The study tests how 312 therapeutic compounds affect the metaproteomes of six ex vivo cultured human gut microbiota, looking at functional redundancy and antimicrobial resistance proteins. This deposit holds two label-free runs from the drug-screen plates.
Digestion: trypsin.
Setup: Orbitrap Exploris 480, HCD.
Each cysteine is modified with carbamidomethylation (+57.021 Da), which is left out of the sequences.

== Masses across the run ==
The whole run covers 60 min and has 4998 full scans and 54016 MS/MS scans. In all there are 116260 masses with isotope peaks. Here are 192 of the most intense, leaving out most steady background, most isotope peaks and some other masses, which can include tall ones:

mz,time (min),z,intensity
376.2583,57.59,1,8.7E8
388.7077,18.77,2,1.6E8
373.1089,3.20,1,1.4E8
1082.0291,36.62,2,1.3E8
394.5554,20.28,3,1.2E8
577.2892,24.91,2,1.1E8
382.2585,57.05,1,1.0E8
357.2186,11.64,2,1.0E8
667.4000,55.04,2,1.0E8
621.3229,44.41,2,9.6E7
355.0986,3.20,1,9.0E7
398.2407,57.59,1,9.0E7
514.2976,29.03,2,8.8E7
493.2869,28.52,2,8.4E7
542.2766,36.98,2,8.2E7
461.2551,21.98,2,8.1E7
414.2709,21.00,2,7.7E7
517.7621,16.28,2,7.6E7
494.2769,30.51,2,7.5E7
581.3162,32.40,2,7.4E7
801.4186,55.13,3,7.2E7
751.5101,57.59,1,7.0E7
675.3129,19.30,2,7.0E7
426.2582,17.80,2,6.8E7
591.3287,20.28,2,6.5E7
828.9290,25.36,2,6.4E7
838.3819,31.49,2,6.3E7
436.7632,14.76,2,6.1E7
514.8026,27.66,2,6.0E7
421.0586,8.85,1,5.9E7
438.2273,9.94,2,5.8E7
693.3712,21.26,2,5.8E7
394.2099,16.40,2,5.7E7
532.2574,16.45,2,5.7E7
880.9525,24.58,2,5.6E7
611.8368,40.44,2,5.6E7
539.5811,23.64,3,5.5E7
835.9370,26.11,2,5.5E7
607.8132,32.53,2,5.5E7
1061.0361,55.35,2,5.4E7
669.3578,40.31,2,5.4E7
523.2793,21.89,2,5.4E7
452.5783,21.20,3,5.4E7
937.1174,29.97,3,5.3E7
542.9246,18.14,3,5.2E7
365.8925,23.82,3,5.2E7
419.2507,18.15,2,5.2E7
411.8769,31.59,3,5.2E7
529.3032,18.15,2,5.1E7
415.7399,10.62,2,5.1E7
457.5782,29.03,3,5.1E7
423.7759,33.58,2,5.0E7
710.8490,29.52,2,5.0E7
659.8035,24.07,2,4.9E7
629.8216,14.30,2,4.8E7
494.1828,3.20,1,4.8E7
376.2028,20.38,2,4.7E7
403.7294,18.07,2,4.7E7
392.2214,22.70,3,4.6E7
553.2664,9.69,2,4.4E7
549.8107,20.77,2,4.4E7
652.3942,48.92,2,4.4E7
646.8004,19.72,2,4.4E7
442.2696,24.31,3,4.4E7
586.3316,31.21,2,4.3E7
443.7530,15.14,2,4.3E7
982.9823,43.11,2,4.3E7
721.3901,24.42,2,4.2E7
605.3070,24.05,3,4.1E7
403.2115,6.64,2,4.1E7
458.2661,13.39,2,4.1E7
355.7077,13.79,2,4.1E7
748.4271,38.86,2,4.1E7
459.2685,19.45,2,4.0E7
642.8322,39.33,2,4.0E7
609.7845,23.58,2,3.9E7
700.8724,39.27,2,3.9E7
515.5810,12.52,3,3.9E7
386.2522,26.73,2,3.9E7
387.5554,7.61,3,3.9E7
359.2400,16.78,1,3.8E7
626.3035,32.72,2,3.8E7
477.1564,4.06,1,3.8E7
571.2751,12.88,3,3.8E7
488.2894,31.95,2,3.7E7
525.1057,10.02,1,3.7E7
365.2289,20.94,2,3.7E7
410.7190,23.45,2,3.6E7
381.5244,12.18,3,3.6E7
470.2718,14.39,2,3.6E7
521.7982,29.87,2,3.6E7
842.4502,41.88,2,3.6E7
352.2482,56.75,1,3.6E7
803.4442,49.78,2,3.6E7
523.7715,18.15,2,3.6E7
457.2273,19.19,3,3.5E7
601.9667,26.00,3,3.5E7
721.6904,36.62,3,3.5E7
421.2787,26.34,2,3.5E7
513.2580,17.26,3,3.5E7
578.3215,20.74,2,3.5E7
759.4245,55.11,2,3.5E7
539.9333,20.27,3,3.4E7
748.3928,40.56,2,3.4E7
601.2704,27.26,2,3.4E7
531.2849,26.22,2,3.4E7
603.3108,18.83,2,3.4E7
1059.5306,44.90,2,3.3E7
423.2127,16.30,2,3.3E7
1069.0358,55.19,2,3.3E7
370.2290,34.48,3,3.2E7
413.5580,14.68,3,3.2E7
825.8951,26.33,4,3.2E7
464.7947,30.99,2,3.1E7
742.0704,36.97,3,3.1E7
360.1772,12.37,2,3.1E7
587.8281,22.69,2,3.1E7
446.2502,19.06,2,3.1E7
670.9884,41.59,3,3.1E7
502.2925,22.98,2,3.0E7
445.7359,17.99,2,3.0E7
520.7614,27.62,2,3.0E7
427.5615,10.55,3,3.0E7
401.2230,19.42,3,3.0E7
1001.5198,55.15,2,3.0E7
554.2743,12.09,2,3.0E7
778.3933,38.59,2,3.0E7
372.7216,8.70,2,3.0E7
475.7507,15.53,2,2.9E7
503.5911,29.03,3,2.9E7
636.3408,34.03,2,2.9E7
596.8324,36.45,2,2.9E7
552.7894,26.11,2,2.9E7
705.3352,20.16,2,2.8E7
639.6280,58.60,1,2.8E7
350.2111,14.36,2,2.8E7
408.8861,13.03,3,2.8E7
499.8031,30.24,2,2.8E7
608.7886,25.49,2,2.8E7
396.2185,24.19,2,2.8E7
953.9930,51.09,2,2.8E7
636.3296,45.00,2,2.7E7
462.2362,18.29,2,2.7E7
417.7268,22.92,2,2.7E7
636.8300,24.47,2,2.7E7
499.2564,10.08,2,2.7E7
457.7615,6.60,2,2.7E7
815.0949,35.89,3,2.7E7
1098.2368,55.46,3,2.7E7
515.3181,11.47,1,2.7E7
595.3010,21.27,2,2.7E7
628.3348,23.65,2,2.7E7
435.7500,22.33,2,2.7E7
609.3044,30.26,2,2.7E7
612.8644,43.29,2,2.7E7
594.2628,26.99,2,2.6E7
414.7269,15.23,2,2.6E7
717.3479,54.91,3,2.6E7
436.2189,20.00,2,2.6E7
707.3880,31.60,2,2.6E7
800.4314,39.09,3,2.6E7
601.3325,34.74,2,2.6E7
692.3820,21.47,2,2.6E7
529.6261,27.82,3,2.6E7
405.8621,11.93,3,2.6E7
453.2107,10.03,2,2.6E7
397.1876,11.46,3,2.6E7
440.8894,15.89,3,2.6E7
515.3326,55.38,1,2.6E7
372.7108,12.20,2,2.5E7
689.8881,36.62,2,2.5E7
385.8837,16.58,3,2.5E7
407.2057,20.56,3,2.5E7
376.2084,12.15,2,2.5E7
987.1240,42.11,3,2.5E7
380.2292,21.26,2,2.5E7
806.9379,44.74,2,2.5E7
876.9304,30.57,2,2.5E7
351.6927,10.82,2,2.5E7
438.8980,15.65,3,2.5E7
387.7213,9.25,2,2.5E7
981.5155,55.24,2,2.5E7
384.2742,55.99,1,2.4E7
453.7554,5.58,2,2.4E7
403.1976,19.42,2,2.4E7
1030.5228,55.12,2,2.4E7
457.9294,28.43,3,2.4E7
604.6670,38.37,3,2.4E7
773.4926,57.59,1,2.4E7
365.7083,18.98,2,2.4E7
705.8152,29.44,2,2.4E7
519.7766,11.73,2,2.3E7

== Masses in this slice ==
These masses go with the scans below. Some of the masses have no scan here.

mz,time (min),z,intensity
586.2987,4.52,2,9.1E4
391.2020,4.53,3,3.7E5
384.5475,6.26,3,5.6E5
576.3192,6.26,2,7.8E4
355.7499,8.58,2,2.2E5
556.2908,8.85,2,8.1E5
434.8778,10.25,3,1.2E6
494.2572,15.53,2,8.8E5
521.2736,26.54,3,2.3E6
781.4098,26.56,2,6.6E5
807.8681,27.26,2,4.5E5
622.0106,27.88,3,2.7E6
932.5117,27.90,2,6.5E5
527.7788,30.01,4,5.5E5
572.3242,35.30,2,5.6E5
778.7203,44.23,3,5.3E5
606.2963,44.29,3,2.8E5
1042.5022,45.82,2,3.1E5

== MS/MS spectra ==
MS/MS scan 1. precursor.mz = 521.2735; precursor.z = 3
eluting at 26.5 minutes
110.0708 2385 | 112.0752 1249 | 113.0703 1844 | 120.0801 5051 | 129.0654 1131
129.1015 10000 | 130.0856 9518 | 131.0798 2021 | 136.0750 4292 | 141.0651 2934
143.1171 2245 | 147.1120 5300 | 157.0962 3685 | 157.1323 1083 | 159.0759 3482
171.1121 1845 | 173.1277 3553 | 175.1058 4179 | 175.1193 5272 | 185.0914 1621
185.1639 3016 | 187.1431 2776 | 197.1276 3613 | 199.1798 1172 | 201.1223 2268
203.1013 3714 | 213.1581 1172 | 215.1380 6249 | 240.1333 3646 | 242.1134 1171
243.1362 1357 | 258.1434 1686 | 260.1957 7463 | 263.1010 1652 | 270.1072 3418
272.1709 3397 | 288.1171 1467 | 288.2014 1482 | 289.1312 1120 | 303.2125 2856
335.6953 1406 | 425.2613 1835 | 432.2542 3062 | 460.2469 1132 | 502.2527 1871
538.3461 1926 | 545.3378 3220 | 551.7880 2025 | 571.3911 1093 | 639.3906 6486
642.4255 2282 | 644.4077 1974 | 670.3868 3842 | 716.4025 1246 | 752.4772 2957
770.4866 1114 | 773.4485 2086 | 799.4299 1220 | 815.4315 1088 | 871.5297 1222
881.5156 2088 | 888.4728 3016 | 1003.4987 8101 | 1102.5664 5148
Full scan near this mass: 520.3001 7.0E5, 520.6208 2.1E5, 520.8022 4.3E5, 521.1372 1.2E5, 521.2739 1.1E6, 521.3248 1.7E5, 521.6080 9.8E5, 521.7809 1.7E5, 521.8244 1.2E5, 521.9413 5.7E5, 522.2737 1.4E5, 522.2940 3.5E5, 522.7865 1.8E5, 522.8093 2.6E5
Matches:
1) TTGSIVDDEVLEKR - very strong
Peak identities:
  175.1058 a(2)
  175.1193 y(1)
  185.0914 b(2)-H2O
  203.1013 b(2)
  240.1333 internal-GSI-H2O
  242.1134 b(3)-H2O
  258.1434 internal-GSI
  303.2125 y(2)
  432.2542 y(3)
  502.2527 y(8) 2+
  545.3378 y(4)
  551.7880 y(9) 2+
  644.4077 y(5)
  773.4485 y(6)
  888.4728 y(7)
  1003.4987 y(8)
  1102.5664 y(9)

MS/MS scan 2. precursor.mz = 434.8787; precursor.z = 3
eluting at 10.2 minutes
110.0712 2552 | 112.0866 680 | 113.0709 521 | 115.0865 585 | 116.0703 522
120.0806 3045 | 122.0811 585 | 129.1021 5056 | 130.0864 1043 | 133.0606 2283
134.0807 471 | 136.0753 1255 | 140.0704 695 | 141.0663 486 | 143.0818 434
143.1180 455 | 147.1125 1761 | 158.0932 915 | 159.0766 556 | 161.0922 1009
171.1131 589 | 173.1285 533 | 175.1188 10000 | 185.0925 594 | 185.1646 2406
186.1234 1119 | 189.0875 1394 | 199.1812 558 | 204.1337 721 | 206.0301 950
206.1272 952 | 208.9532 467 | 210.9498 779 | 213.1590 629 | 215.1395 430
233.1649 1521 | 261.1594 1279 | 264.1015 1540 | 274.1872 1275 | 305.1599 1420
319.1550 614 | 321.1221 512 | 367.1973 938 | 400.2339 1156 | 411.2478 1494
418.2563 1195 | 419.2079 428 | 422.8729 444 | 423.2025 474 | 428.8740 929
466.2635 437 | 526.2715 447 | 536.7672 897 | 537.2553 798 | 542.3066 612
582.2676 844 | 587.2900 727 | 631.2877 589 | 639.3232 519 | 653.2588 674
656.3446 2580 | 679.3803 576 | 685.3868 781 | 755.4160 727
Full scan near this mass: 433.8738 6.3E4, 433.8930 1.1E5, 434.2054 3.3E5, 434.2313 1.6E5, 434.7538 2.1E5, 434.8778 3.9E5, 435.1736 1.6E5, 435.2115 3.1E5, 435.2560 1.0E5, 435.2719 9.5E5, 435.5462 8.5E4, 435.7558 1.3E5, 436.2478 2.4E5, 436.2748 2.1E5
Matches:
1) ETFRDQDHVR - very strong
Peak identities:
  110.0712 immonium H
  112.0866 immonium R-NH3
  120.0806 immonium F
  158.0932 y(1)-NH3
  175.1188 y(1)
  206.1272 y(3) 2+
  274.1872 y(2)
  319.1550 y(5)-NH3 2+
  411.2478 y(3)
  428.8740 parent-H2O 3+
  526.2715 y(4)
  536.7672 y(8) 2+
  587.2900 y(9) 2+
  631.2877 b(5)-H2O

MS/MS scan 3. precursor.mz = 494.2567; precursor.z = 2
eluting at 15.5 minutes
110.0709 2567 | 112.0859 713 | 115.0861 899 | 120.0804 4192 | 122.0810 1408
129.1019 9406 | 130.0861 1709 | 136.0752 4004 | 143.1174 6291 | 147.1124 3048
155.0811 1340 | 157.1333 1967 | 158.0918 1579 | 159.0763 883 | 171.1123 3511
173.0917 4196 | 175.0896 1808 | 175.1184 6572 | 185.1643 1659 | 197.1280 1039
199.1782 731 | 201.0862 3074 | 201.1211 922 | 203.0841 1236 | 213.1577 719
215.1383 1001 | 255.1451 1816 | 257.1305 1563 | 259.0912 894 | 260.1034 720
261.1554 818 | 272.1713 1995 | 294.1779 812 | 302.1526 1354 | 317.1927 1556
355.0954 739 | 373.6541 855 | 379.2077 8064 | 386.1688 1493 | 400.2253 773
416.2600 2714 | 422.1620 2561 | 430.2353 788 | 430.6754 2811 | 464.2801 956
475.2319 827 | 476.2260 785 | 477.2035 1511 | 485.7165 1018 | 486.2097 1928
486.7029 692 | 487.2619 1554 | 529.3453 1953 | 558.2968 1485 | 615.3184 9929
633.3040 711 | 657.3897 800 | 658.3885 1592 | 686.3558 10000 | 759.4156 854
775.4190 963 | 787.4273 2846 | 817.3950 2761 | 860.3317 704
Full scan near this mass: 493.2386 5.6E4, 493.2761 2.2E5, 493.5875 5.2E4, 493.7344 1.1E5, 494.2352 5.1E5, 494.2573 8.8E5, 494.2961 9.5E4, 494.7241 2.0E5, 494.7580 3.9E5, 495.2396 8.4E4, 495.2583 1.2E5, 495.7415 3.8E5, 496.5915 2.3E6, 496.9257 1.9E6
Matches:
1) GLMAGASQPR - very strong
Peak identities:
  112.0859 immonium R-NH3
  143.1174 a(2)
  158.0918 y(1)-NH3
  171.1123 b(2)
  175.1184 y(1)
  255.1451 y(2)-NH3
  260.1034 internal-MAG
  272.1713 y(2)
  302.1526 b(3)
  400.2253 y(3)
  487.2619 y(4)
  558.2968 y(5)
  615.3184 y(6)
  686.3558 y(7)
  817.3950 y(8)

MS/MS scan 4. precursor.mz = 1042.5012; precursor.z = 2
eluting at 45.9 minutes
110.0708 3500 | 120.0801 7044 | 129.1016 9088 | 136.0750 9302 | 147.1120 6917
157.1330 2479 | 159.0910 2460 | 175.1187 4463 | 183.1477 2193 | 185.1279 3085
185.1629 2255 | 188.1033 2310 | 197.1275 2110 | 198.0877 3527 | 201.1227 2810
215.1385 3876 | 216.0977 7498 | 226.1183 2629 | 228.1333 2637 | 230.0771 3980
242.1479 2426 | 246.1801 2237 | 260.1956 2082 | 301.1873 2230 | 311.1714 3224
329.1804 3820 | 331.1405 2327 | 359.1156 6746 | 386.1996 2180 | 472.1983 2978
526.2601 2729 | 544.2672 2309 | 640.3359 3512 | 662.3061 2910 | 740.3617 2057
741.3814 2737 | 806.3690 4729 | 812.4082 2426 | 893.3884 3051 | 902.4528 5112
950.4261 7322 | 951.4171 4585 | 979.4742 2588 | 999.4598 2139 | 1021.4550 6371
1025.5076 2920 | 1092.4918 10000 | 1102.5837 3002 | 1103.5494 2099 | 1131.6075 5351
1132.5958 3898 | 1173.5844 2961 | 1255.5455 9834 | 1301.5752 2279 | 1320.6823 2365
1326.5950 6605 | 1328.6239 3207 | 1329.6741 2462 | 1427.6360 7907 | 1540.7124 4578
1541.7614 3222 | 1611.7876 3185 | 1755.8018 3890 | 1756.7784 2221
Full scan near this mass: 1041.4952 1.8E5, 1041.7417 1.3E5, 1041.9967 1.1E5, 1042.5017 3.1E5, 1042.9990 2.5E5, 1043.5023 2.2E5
Matches:
1) NTLGSALTAYAAGSGSWDDVK - very strong
Peak identities:
  129.1016 y(1)-H2O
  136.0750 immonium Y
  147.1120 y(1)
  157.1330 internal-AL-CO
  159.0910 immonium W
  185.1279 internal-AL
  188.1033 a(2)
  197.1275 internal-TL-H2O
  198.0877 b(2)-H2O
  215.1385 internal-TL
  216.0977 b(2)
  246.1801 y(2)
  301.1873 a(3)
  311.1714 b(3)-H2O
  329.1804 b(3)
  331.1405 internal-GSW
  386.1996 b(4)
  526.2601 b(6)-H2O
  544.2672 b(6)
  640.3359 b(7)-NH3
  662.3061 y(5)
  741.3814 b(8)-NH3
  806.3690 y(7)
  812.4082 b(9)-NH3
  893.3884 y(8)
  950.4261 y(9)
  1021.4550 y(10)
  1092.4918 y(11)
  1173.5844 b(13)-H2O
  1255.5455 y(12)
  1326.5950 y(13)
  1427.6360 y(14)
  1540.7124 y(15)
  1611.7876 y(16)
  1755.8018 y(18)

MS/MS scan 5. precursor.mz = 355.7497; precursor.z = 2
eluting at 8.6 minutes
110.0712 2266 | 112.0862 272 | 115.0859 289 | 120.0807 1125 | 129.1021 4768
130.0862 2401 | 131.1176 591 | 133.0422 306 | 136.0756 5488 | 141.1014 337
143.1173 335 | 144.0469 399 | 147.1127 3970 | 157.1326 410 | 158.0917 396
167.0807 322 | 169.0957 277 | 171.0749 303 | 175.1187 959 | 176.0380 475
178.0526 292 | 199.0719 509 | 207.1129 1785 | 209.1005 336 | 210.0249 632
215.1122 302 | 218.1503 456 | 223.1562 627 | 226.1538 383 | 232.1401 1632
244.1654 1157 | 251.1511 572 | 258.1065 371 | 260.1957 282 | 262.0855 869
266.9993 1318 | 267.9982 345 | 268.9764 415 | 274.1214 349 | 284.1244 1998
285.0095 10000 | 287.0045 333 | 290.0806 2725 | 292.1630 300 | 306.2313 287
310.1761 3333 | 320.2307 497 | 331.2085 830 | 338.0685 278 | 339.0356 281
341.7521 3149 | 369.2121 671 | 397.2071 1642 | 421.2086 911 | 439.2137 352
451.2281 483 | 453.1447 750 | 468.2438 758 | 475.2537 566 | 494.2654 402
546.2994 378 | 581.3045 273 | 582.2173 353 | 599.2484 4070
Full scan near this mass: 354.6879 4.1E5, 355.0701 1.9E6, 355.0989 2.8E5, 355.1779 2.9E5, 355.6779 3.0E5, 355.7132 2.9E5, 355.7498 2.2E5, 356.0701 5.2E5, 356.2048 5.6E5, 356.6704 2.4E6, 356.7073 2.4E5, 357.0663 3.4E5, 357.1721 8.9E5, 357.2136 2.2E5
Matches: no confident match

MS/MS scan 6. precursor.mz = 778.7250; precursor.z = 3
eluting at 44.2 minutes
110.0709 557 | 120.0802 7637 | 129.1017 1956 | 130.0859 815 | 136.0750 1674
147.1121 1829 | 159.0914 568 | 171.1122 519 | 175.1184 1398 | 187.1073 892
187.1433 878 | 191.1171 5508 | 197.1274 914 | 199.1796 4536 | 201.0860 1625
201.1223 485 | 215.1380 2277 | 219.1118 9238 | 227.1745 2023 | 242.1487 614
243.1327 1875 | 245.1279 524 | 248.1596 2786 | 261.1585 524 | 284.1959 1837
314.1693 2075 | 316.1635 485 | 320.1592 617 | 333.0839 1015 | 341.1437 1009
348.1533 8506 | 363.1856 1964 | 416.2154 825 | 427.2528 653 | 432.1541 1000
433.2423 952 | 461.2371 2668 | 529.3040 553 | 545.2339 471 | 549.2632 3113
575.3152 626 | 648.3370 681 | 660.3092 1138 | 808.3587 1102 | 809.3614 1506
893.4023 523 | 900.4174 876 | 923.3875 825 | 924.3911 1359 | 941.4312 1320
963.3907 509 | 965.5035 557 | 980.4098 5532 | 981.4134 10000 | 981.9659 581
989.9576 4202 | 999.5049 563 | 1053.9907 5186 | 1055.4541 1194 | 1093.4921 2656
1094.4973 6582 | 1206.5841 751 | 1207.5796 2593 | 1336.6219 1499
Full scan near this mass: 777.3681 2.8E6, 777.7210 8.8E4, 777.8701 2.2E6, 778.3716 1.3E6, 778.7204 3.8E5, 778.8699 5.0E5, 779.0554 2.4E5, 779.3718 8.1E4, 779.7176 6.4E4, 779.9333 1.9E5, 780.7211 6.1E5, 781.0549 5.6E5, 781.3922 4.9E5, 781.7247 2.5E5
Matches: no reliable match
Part of the spectrum fits: FAELLGDCVWDTK, 2+, precursor 777.37. Ions: y(1) 147.1121, b(2) 219.1118, y(2) 248.1596, b(3) 348.1533, y(3) 363.1856, b(4) 461.2371, y(4) 549.2632, y(5) 648.3370, y(7) 923.3875, y(8) 980.4098, y(9) 1093.4921, y(10) 1206.5841

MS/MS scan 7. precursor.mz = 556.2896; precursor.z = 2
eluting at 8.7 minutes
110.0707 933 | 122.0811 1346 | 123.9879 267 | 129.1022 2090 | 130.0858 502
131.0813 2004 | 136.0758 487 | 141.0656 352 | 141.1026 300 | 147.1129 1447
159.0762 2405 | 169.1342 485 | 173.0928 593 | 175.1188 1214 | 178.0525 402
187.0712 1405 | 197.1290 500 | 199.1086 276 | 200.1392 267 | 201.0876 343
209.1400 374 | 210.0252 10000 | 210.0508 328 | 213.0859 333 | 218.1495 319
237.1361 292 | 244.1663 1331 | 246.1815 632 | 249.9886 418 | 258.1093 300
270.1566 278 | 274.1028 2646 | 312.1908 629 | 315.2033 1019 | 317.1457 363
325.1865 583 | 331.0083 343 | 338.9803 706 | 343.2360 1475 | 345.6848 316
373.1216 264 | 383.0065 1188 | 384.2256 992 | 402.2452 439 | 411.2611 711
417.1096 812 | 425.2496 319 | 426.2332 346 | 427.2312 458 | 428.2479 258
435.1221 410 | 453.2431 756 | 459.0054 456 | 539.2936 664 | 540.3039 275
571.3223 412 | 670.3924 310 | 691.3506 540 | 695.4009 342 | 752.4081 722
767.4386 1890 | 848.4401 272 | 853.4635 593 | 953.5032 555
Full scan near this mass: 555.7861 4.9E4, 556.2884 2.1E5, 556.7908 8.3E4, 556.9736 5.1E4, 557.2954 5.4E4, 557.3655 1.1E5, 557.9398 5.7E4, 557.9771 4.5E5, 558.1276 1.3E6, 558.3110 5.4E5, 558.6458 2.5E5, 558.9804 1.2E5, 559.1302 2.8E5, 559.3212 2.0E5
Matches:
1) SADAPVQQPAK - very strong
Peak identities:
  129.1022 y(1)-H2O
  130.0858 y(1)-NH3
  131.0813 a(2)
  141.0656 b(2)-H2O
  147.1129 y(1)
  159.0762 b(2)
  200.1392 y(2)-H2O
  218.1495 y(2)
  258.1093 internal-ADA
  274.1028 b(3)
  315.2033 y(3)
  325.1865 internal-PVQ
  384.2256 y(7) 2+
  425.2496 y(4)-H2O
  426.2332 y(4)-NH3
  453.2431 internal-PVQQ
  571.3223 y(5)
  670.3924 y(6)
  767.4386 y(7)
  953.5032 y(9)

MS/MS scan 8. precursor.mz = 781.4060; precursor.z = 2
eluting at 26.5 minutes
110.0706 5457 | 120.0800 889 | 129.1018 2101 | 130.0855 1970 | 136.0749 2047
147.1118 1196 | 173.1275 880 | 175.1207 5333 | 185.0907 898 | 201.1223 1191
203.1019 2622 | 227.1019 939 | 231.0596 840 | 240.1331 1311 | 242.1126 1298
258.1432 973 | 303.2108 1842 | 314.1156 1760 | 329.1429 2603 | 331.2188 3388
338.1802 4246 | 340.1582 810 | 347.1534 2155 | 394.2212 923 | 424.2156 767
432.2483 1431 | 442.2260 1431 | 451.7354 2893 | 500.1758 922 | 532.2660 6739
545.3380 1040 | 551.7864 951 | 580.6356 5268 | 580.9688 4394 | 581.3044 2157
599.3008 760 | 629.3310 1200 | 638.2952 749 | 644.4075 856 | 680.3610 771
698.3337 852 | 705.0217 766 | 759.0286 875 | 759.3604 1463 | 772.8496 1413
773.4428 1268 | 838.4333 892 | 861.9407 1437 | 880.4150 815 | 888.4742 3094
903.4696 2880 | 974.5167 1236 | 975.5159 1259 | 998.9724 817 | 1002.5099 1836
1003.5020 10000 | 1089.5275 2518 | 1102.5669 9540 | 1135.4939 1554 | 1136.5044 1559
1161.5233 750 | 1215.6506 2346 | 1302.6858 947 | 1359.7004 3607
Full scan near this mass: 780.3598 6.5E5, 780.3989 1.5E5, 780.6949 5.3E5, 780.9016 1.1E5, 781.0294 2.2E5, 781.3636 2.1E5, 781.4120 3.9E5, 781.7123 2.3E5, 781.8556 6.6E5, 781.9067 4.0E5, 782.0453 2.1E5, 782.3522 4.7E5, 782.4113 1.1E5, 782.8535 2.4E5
Same neutral mass as scan 1, in a different charge state and at about the same time. Recurring here: that scan's y(3), y(4), y(5), y(6), y(7), y(8), y(9) and y(9) 2+.
Matches:
1) TTGSIVDDEVLEKR - very strong
Peak identities:
  173.1275 internal-SI-CO
  175.1207 y(1)
  185.0907 b(2)-H2O
  201.1223 internal-SI
  203.1019 b(2)
  231.0596 internal-DD
  240.1331 internal-EK-H2O
  242.1126 b(3)-H2O
  258.1432 internal-EK
  303.2108 y(2)
  329.1429 b(4)-H2O
  347.1534 b(4)
  432.2483 y(3)
  442.2260 b(5)-H2O
  545.3380 y(4)
  551.7864 y(9) 2+
  644.4075 y(5)
  680.3610 y(12) 2+
  773.4428 y(6)
  888.4742 y(7)
  1003.5020 y(8)
  1102.5669 y(9)
  1215.6506 y(10)
  1302.6858 y(11)
  1359.7004 y(12)

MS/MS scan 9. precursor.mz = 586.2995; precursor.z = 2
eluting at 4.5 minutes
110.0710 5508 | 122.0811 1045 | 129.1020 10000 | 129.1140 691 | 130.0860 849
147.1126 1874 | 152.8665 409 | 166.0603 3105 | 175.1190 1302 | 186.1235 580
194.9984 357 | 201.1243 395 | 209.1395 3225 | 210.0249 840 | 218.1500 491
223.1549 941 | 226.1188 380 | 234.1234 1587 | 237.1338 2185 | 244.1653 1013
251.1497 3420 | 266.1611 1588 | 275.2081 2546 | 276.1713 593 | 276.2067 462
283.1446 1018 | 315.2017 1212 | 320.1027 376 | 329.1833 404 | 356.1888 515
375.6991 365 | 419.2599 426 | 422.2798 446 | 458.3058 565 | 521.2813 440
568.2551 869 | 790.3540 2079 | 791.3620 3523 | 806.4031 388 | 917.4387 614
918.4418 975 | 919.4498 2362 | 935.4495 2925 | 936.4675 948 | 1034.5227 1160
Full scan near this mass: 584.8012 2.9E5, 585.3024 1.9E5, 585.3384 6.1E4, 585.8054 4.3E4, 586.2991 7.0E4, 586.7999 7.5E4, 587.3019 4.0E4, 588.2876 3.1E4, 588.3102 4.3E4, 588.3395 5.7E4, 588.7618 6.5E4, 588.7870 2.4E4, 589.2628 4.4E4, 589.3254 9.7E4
Matches:
1) HVEAMNASGKK - very strong
Peak identities:
  110.0710 immonium H
  129.1020 y(1)-H2O
  130.0860 y(1)-NH3
  147.1126 y(1)
  209.1395 a(2)
  237.1338 b(2)
  275.2081 y(2)
  315.2017 y(3)-NH3
  419.2599 y(4)
  568.2551 b(5)
  806.4031 y(8)
  917.4387 y(9)-H2O
  918.4418 y(9)-NH3
  935.4495 y(9)
  1034.5227 y(10)

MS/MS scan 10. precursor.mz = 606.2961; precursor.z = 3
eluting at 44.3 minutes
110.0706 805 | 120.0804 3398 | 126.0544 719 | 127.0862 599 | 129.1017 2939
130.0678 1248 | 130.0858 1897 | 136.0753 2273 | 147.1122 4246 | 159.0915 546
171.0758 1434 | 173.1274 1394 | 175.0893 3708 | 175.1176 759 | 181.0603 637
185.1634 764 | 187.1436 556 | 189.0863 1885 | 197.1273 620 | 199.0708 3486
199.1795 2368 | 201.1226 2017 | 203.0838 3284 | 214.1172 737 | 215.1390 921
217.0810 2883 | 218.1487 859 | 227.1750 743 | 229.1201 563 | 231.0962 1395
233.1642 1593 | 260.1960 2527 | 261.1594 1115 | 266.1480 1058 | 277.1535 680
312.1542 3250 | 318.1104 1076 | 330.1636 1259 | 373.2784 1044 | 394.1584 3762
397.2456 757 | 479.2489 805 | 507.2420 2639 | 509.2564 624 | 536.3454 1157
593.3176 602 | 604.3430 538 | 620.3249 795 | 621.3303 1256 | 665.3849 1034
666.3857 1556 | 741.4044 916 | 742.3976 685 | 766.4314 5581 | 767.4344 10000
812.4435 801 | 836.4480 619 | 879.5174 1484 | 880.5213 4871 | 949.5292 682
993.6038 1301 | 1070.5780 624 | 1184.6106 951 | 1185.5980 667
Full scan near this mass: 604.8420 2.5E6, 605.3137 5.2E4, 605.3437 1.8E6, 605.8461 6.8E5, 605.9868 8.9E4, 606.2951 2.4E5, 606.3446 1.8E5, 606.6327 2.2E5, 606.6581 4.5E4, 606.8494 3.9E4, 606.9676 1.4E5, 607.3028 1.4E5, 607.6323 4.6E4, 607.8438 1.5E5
Matches:
1) MAMADIDGSLAHAAMLAK - strong
Peak identities:
  110.0706 immonium H
  129.1017 y(1)-H2O
  130.0858 y(1)-NH3
  147.1122 y(1)
  175.0893 a(2)
  201.1226 y(2)-NH3
  203.0838 b(2)
  218.1487 y(2)
  604.3430 y(6)
  741.4044 y(7)
  812.4435 y(8)
  1184.6106 y(12)

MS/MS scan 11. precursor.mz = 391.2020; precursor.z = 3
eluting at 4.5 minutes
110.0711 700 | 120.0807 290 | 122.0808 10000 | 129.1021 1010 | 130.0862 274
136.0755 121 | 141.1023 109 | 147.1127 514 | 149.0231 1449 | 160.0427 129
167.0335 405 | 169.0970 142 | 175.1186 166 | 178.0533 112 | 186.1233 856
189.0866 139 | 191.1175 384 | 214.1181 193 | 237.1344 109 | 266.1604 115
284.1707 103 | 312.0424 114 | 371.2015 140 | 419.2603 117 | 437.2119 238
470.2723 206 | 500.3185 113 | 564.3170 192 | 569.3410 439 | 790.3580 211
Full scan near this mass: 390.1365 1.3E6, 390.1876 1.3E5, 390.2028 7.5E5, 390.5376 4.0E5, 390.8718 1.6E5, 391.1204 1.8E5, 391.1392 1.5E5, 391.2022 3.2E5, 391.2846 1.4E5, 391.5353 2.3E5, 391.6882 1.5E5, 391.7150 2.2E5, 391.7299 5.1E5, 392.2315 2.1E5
Same neutral mass as scan 9, at another charge and at about the same time. Shared peaks include scan 9's b(2), y(1) and y(4).
Matches:
1) HVEAMNASGKK - strong
Peak identities:
  110.0711 immonium H
  129.1021 y(1)-H2O
  130.0862 y(1)-NH3
  147.1127 y(1)
  237.1344 b(2)
  419.2603 y(4)
  437.2119 b(4)

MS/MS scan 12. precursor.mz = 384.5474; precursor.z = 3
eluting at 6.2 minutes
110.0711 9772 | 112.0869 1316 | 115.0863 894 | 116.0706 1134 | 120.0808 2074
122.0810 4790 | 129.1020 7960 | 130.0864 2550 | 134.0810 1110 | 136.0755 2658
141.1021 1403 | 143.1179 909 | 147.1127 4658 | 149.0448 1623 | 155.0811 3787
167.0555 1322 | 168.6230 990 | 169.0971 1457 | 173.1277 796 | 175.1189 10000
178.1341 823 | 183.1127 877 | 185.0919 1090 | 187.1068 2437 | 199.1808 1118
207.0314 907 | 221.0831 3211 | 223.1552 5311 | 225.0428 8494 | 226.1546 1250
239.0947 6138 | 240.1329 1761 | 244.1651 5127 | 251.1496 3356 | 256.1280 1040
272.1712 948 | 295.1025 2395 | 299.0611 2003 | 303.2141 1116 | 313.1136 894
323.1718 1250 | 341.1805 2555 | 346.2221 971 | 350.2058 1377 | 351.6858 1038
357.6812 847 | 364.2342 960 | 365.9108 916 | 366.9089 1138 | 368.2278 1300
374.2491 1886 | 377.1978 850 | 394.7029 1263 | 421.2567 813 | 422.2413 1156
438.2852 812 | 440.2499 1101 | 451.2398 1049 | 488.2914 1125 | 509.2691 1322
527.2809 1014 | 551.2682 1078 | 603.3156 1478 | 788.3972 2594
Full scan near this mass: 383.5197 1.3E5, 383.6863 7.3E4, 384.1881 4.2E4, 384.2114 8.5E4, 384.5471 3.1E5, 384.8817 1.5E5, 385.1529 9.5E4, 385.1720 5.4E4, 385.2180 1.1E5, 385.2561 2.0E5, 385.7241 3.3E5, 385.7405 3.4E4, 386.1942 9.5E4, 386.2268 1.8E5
Matches:
1) HIIGQDNAKR - very strong
Peak identities:
  110.0711 immonium H
  112.0869 immonium R-NH3
  175.1189 y(1)
  223.1552 a(2)
  251.1496 b(2)
  303.2141 y(2)
  346.2221 b(3)-H2O
  357.6812 y(6)-NH3 2+
  364.2342 b(3)
  374.2491 y(3)
  394.7029 y(7) 2+
  421.2567 b(4)
  451.2398 y(8) 2+
  488.2914 y(4)
  603.3156 y(5)
  788.3972 y(7)

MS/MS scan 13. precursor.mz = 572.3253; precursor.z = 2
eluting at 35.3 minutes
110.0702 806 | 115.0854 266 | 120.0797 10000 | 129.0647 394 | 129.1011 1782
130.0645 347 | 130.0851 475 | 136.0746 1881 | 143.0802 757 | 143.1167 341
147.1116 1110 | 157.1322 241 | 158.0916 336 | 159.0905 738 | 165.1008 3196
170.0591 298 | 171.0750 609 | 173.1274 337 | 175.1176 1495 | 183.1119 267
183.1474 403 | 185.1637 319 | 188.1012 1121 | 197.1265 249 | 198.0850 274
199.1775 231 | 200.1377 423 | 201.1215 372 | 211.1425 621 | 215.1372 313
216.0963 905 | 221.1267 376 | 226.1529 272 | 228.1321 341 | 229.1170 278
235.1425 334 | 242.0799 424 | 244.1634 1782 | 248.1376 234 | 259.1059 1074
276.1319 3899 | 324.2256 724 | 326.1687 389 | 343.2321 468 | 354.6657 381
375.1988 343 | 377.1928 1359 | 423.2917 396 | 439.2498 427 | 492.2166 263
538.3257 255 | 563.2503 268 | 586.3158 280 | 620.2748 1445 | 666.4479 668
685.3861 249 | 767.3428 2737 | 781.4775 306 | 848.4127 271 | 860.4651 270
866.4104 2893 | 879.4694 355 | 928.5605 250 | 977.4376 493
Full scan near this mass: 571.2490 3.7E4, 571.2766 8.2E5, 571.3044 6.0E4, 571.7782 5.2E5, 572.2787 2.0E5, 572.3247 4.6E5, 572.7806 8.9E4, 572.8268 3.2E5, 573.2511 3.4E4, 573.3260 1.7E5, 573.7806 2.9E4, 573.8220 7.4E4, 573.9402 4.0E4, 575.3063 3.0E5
Matches:
1) NTFDPIIVPK - very strong
Peak identities:
  120.0797 immonium F
  129.1011 y(1)-H2O
  130.0851 y(1)-NH3
  147.1116 y(1)
  188.1012 a(2)
  198.0850 b(2)-H2O
  216.0963 b(2)
  226.1529 y(2)-H2O
  244.1634 y(2)
  324.2256 internal-PII
  326.1687 internal-DPI
  343.2321 y(3)
  423.2917 internal-PIIV
  439.2498 internal-DPII
  666.4479 y(6)
  781.4775 y(7)
Likely co-fragmented peptide: FQVFGADAMR, 2+, precursor 571.28. Ions: y(1) 175.1176, b(2) 276.1319, b(3) 375.1988, y(3) 377.1928, y(4) 492.2166, y(6) 620.2748, y(7) 767.3428, y(8) 866.4104

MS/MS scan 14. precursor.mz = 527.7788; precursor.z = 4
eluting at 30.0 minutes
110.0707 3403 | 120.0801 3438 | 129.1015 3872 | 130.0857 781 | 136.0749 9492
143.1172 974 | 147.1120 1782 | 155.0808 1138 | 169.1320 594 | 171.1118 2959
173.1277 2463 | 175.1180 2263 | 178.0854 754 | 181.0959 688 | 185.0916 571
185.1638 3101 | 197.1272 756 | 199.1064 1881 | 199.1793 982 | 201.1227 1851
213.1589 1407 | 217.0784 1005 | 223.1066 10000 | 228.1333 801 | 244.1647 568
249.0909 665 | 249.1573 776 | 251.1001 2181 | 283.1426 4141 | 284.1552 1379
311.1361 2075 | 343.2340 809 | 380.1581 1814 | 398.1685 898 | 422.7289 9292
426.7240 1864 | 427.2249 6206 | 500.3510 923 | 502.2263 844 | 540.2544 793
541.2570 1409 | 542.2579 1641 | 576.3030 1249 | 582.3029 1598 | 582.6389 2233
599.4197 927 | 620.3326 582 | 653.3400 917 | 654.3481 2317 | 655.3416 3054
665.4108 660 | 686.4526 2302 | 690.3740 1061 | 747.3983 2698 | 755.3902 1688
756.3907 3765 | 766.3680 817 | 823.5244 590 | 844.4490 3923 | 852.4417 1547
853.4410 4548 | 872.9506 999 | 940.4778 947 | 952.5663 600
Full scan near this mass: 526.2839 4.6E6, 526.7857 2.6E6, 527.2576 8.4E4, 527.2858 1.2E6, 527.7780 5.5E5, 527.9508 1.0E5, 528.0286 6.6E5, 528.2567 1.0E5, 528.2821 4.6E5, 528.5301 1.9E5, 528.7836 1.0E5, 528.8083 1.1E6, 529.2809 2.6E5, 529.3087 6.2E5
Matches:
1) SYIGGEGHNLQEHSVVLIR - strong
Peak identities:
  110.0707 immonium H
  136.0749 immonium Y
  175.1180 y(1)
  223.1066 a(2)
  228.1333 internal-IGG
  251.1001 b(2)
  500.3510 y(4)
  582.3029 y(16) 3+
  582.6389 y(16) 3+ M+1
  599.4197 y(5)
  686.4526 y(6)
  844.4490 y(15) 2+
  872.9506 y(16) 2+
  952.5663 y(8)

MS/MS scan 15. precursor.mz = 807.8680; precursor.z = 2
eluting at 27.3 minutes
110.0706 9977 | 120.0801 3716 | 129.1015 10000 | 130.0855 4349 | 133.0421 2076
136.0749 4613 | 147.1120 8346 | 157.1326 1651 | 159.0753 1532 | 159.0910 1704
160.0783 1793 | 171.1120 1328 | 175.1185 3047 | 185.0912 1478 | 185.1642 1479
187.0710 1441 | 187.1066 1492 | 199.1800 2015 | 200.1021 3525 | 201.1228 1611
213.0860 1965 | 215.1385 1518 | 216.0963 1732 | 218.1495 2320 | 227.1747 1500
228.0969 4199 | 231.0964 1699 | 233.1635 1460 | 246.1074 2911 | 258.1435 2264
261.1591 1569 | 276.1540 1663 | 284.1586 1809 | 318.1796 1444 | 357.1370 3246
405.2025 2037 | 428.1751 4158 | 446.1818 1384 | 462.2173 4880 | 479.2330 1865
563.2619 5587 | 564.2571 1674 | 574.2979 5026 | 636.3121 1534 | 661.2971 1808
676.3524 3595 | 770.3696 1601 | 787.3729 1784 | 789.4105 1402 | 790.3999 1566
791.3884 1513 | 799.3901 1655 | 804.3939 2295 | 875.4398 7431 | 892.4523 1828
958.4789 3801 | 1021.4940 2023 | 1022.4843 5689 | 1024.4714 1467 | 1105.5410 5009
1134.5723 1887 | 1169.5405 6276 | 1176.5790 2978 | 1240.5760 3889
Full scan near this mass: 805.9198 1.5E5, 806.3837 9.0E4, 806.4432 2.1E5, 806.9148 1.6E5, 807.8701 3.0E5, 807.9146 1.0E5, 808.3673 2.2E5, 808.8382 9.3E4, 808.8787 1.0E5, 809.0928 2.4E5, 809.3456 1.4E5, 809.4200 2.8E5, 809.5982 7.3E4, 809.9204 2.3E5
Matches:
1) SGTEAFM[+15.9949]AQLTGEEK - very strong
Peak identities:
  120.0801 immonium F
  129.1015 y(1)-H2O
  130.0855 y(1)-NH3
  147.1120 y(1)
  159.0753 internal-GT
  187.0710 internal-GE
  200.1021 internal-AQ
  213.0860 internal-TE-H2O
  215.1385 internal-LT
  228.0969 b(3)-H2O
  231.0964 internal-TE
  246.1074 b(3)
  258.1435 y(2)-H2O
  276.1540 y(2)
  357.1370 b(4)-H2O
  405.2025 y(3)
  428.1751 b(5)-H2O
  446.1818 b(5)
  462.2173 y(4)
  563.2619 y(5)
  676.3524 y(6)
  787.3729 y(7)-NH3
  804.3939 y(7)
  875.4398 y(8)
  958.4789 y(9)-CH4SO
  1022.4843 y(9)
  1105.5410 y(10)-CH4SO
  1169.5405 y(10)
  1176.5790 y(11)-CH4SO
  1240.5760 y(11)

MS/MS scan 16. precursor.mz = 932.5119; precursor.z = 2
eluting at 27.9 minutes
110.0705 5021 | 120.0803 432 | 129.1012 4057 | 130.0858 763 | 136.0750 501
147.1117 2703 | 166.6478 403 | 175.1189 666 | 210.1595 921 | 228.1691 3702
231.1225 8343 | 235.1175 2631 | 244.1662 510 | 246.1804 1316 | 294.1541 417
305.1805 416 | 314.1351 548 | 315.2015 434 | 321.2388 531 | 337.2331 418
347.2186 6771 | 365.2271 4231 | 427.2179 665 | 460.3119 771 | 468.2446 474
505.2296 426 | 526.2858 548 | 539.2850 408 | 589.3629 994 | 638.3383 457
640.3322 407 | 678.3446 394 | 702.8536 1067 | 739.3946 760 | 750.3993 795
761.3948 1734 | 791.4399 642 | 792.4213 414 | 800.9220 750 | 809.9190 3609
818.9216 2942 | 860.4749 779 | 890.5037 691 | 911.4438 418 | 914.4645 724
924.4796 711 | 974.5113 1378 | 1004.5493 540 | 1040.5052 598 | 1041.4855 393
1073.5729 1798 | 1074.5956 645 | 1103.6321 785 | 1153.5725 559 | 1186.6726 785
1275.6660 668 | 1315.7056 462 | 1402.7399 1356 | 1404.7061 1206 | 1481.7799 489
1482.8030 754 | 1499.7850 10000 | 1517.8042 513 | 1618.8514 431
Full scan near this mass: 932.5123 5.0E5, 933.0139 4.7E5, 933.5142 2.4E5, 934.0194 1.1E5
Matches:
1) VKHPSEIVNVGDEITVK - very strong
Peak identities:
  110.0705 immonium H
  129.1012 y(1)-H2O
  130.0858 y(1)-NH3
  147.1117 y(1)
  210.1595 b(2)-H2O
  228.1691 b(2)
  235.1175 internal-HP
  246.1804 y(2)
  314.1351 internal-PSE
  337.2331 a(3)
  347.2186 b(3)-H2O
  365.2271 b(3)
  427.2179 internal-PSEI
  460.3119 y(4)
  526.2858 internal-PSEIV
  589.3629 y(5)
  638.3383 b(12) 2+
  640.3322 internal-PSEIVN
  678.3446 b(6)
  702.8536 b(13) 2+
  750.3993 y(14) 2+
  761.3948 y(7)
  791.4399 b(7)
  800.9220 b(15)-H2O 2+
  809.9190 b(15) 2+
  818.9216 y(15) 2+
  860.4749 y(8)
  890.5037 b(8)
  974.5113 y(9)
  1004.5493 b(9)
  1073.5729 y(10)
  1103.6321 b(10)
  1186.6726 y(11)
  1275.6660 b(12)
  1315.7056 y(12)
  1402.7399 y(13)
  1404.7061 b(13)
  1481.7799 y(14)-H2O
  1499.7850 y(14)
  1517.8042 b(14)
  1618.8514 b(15)

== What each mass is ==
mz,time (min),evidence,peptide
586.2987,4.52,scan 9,HVEAMNASGKK
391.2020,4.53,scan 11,HVEAMNASGKK
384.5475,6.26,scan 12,HIIGQDNAKR
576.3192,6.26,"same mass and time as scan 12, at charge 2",HIIGQDNAKR
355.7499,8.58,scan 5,not assigned
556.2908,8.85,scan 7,SADAPVQQPAK
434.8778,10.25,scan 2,ETFRDQDHVR
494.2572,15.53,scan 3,GLMAGASQPR
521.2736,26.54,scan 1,TTGSIVDDEVLEKR
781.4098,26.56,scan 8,TTGSIVDDEVLEKR
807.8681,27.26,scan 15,SGTEAFM[+15.9949]AQLTGEEK
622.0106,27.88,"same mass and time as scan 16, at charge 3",VKHPSEIVNVGDEITVK
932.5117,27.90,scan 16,VKHPSEIVNVGDEITVK
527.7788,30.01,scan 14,SYIGGEGHNLQEHSVVLIR
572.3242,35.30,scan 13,NTFDPIIVPK
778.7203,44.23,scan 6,not assigned
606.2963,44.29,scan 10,MAMADIDGSLAHAAMLAK
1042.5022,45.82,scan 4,NTLGSALTAYAAGSGSWDDVK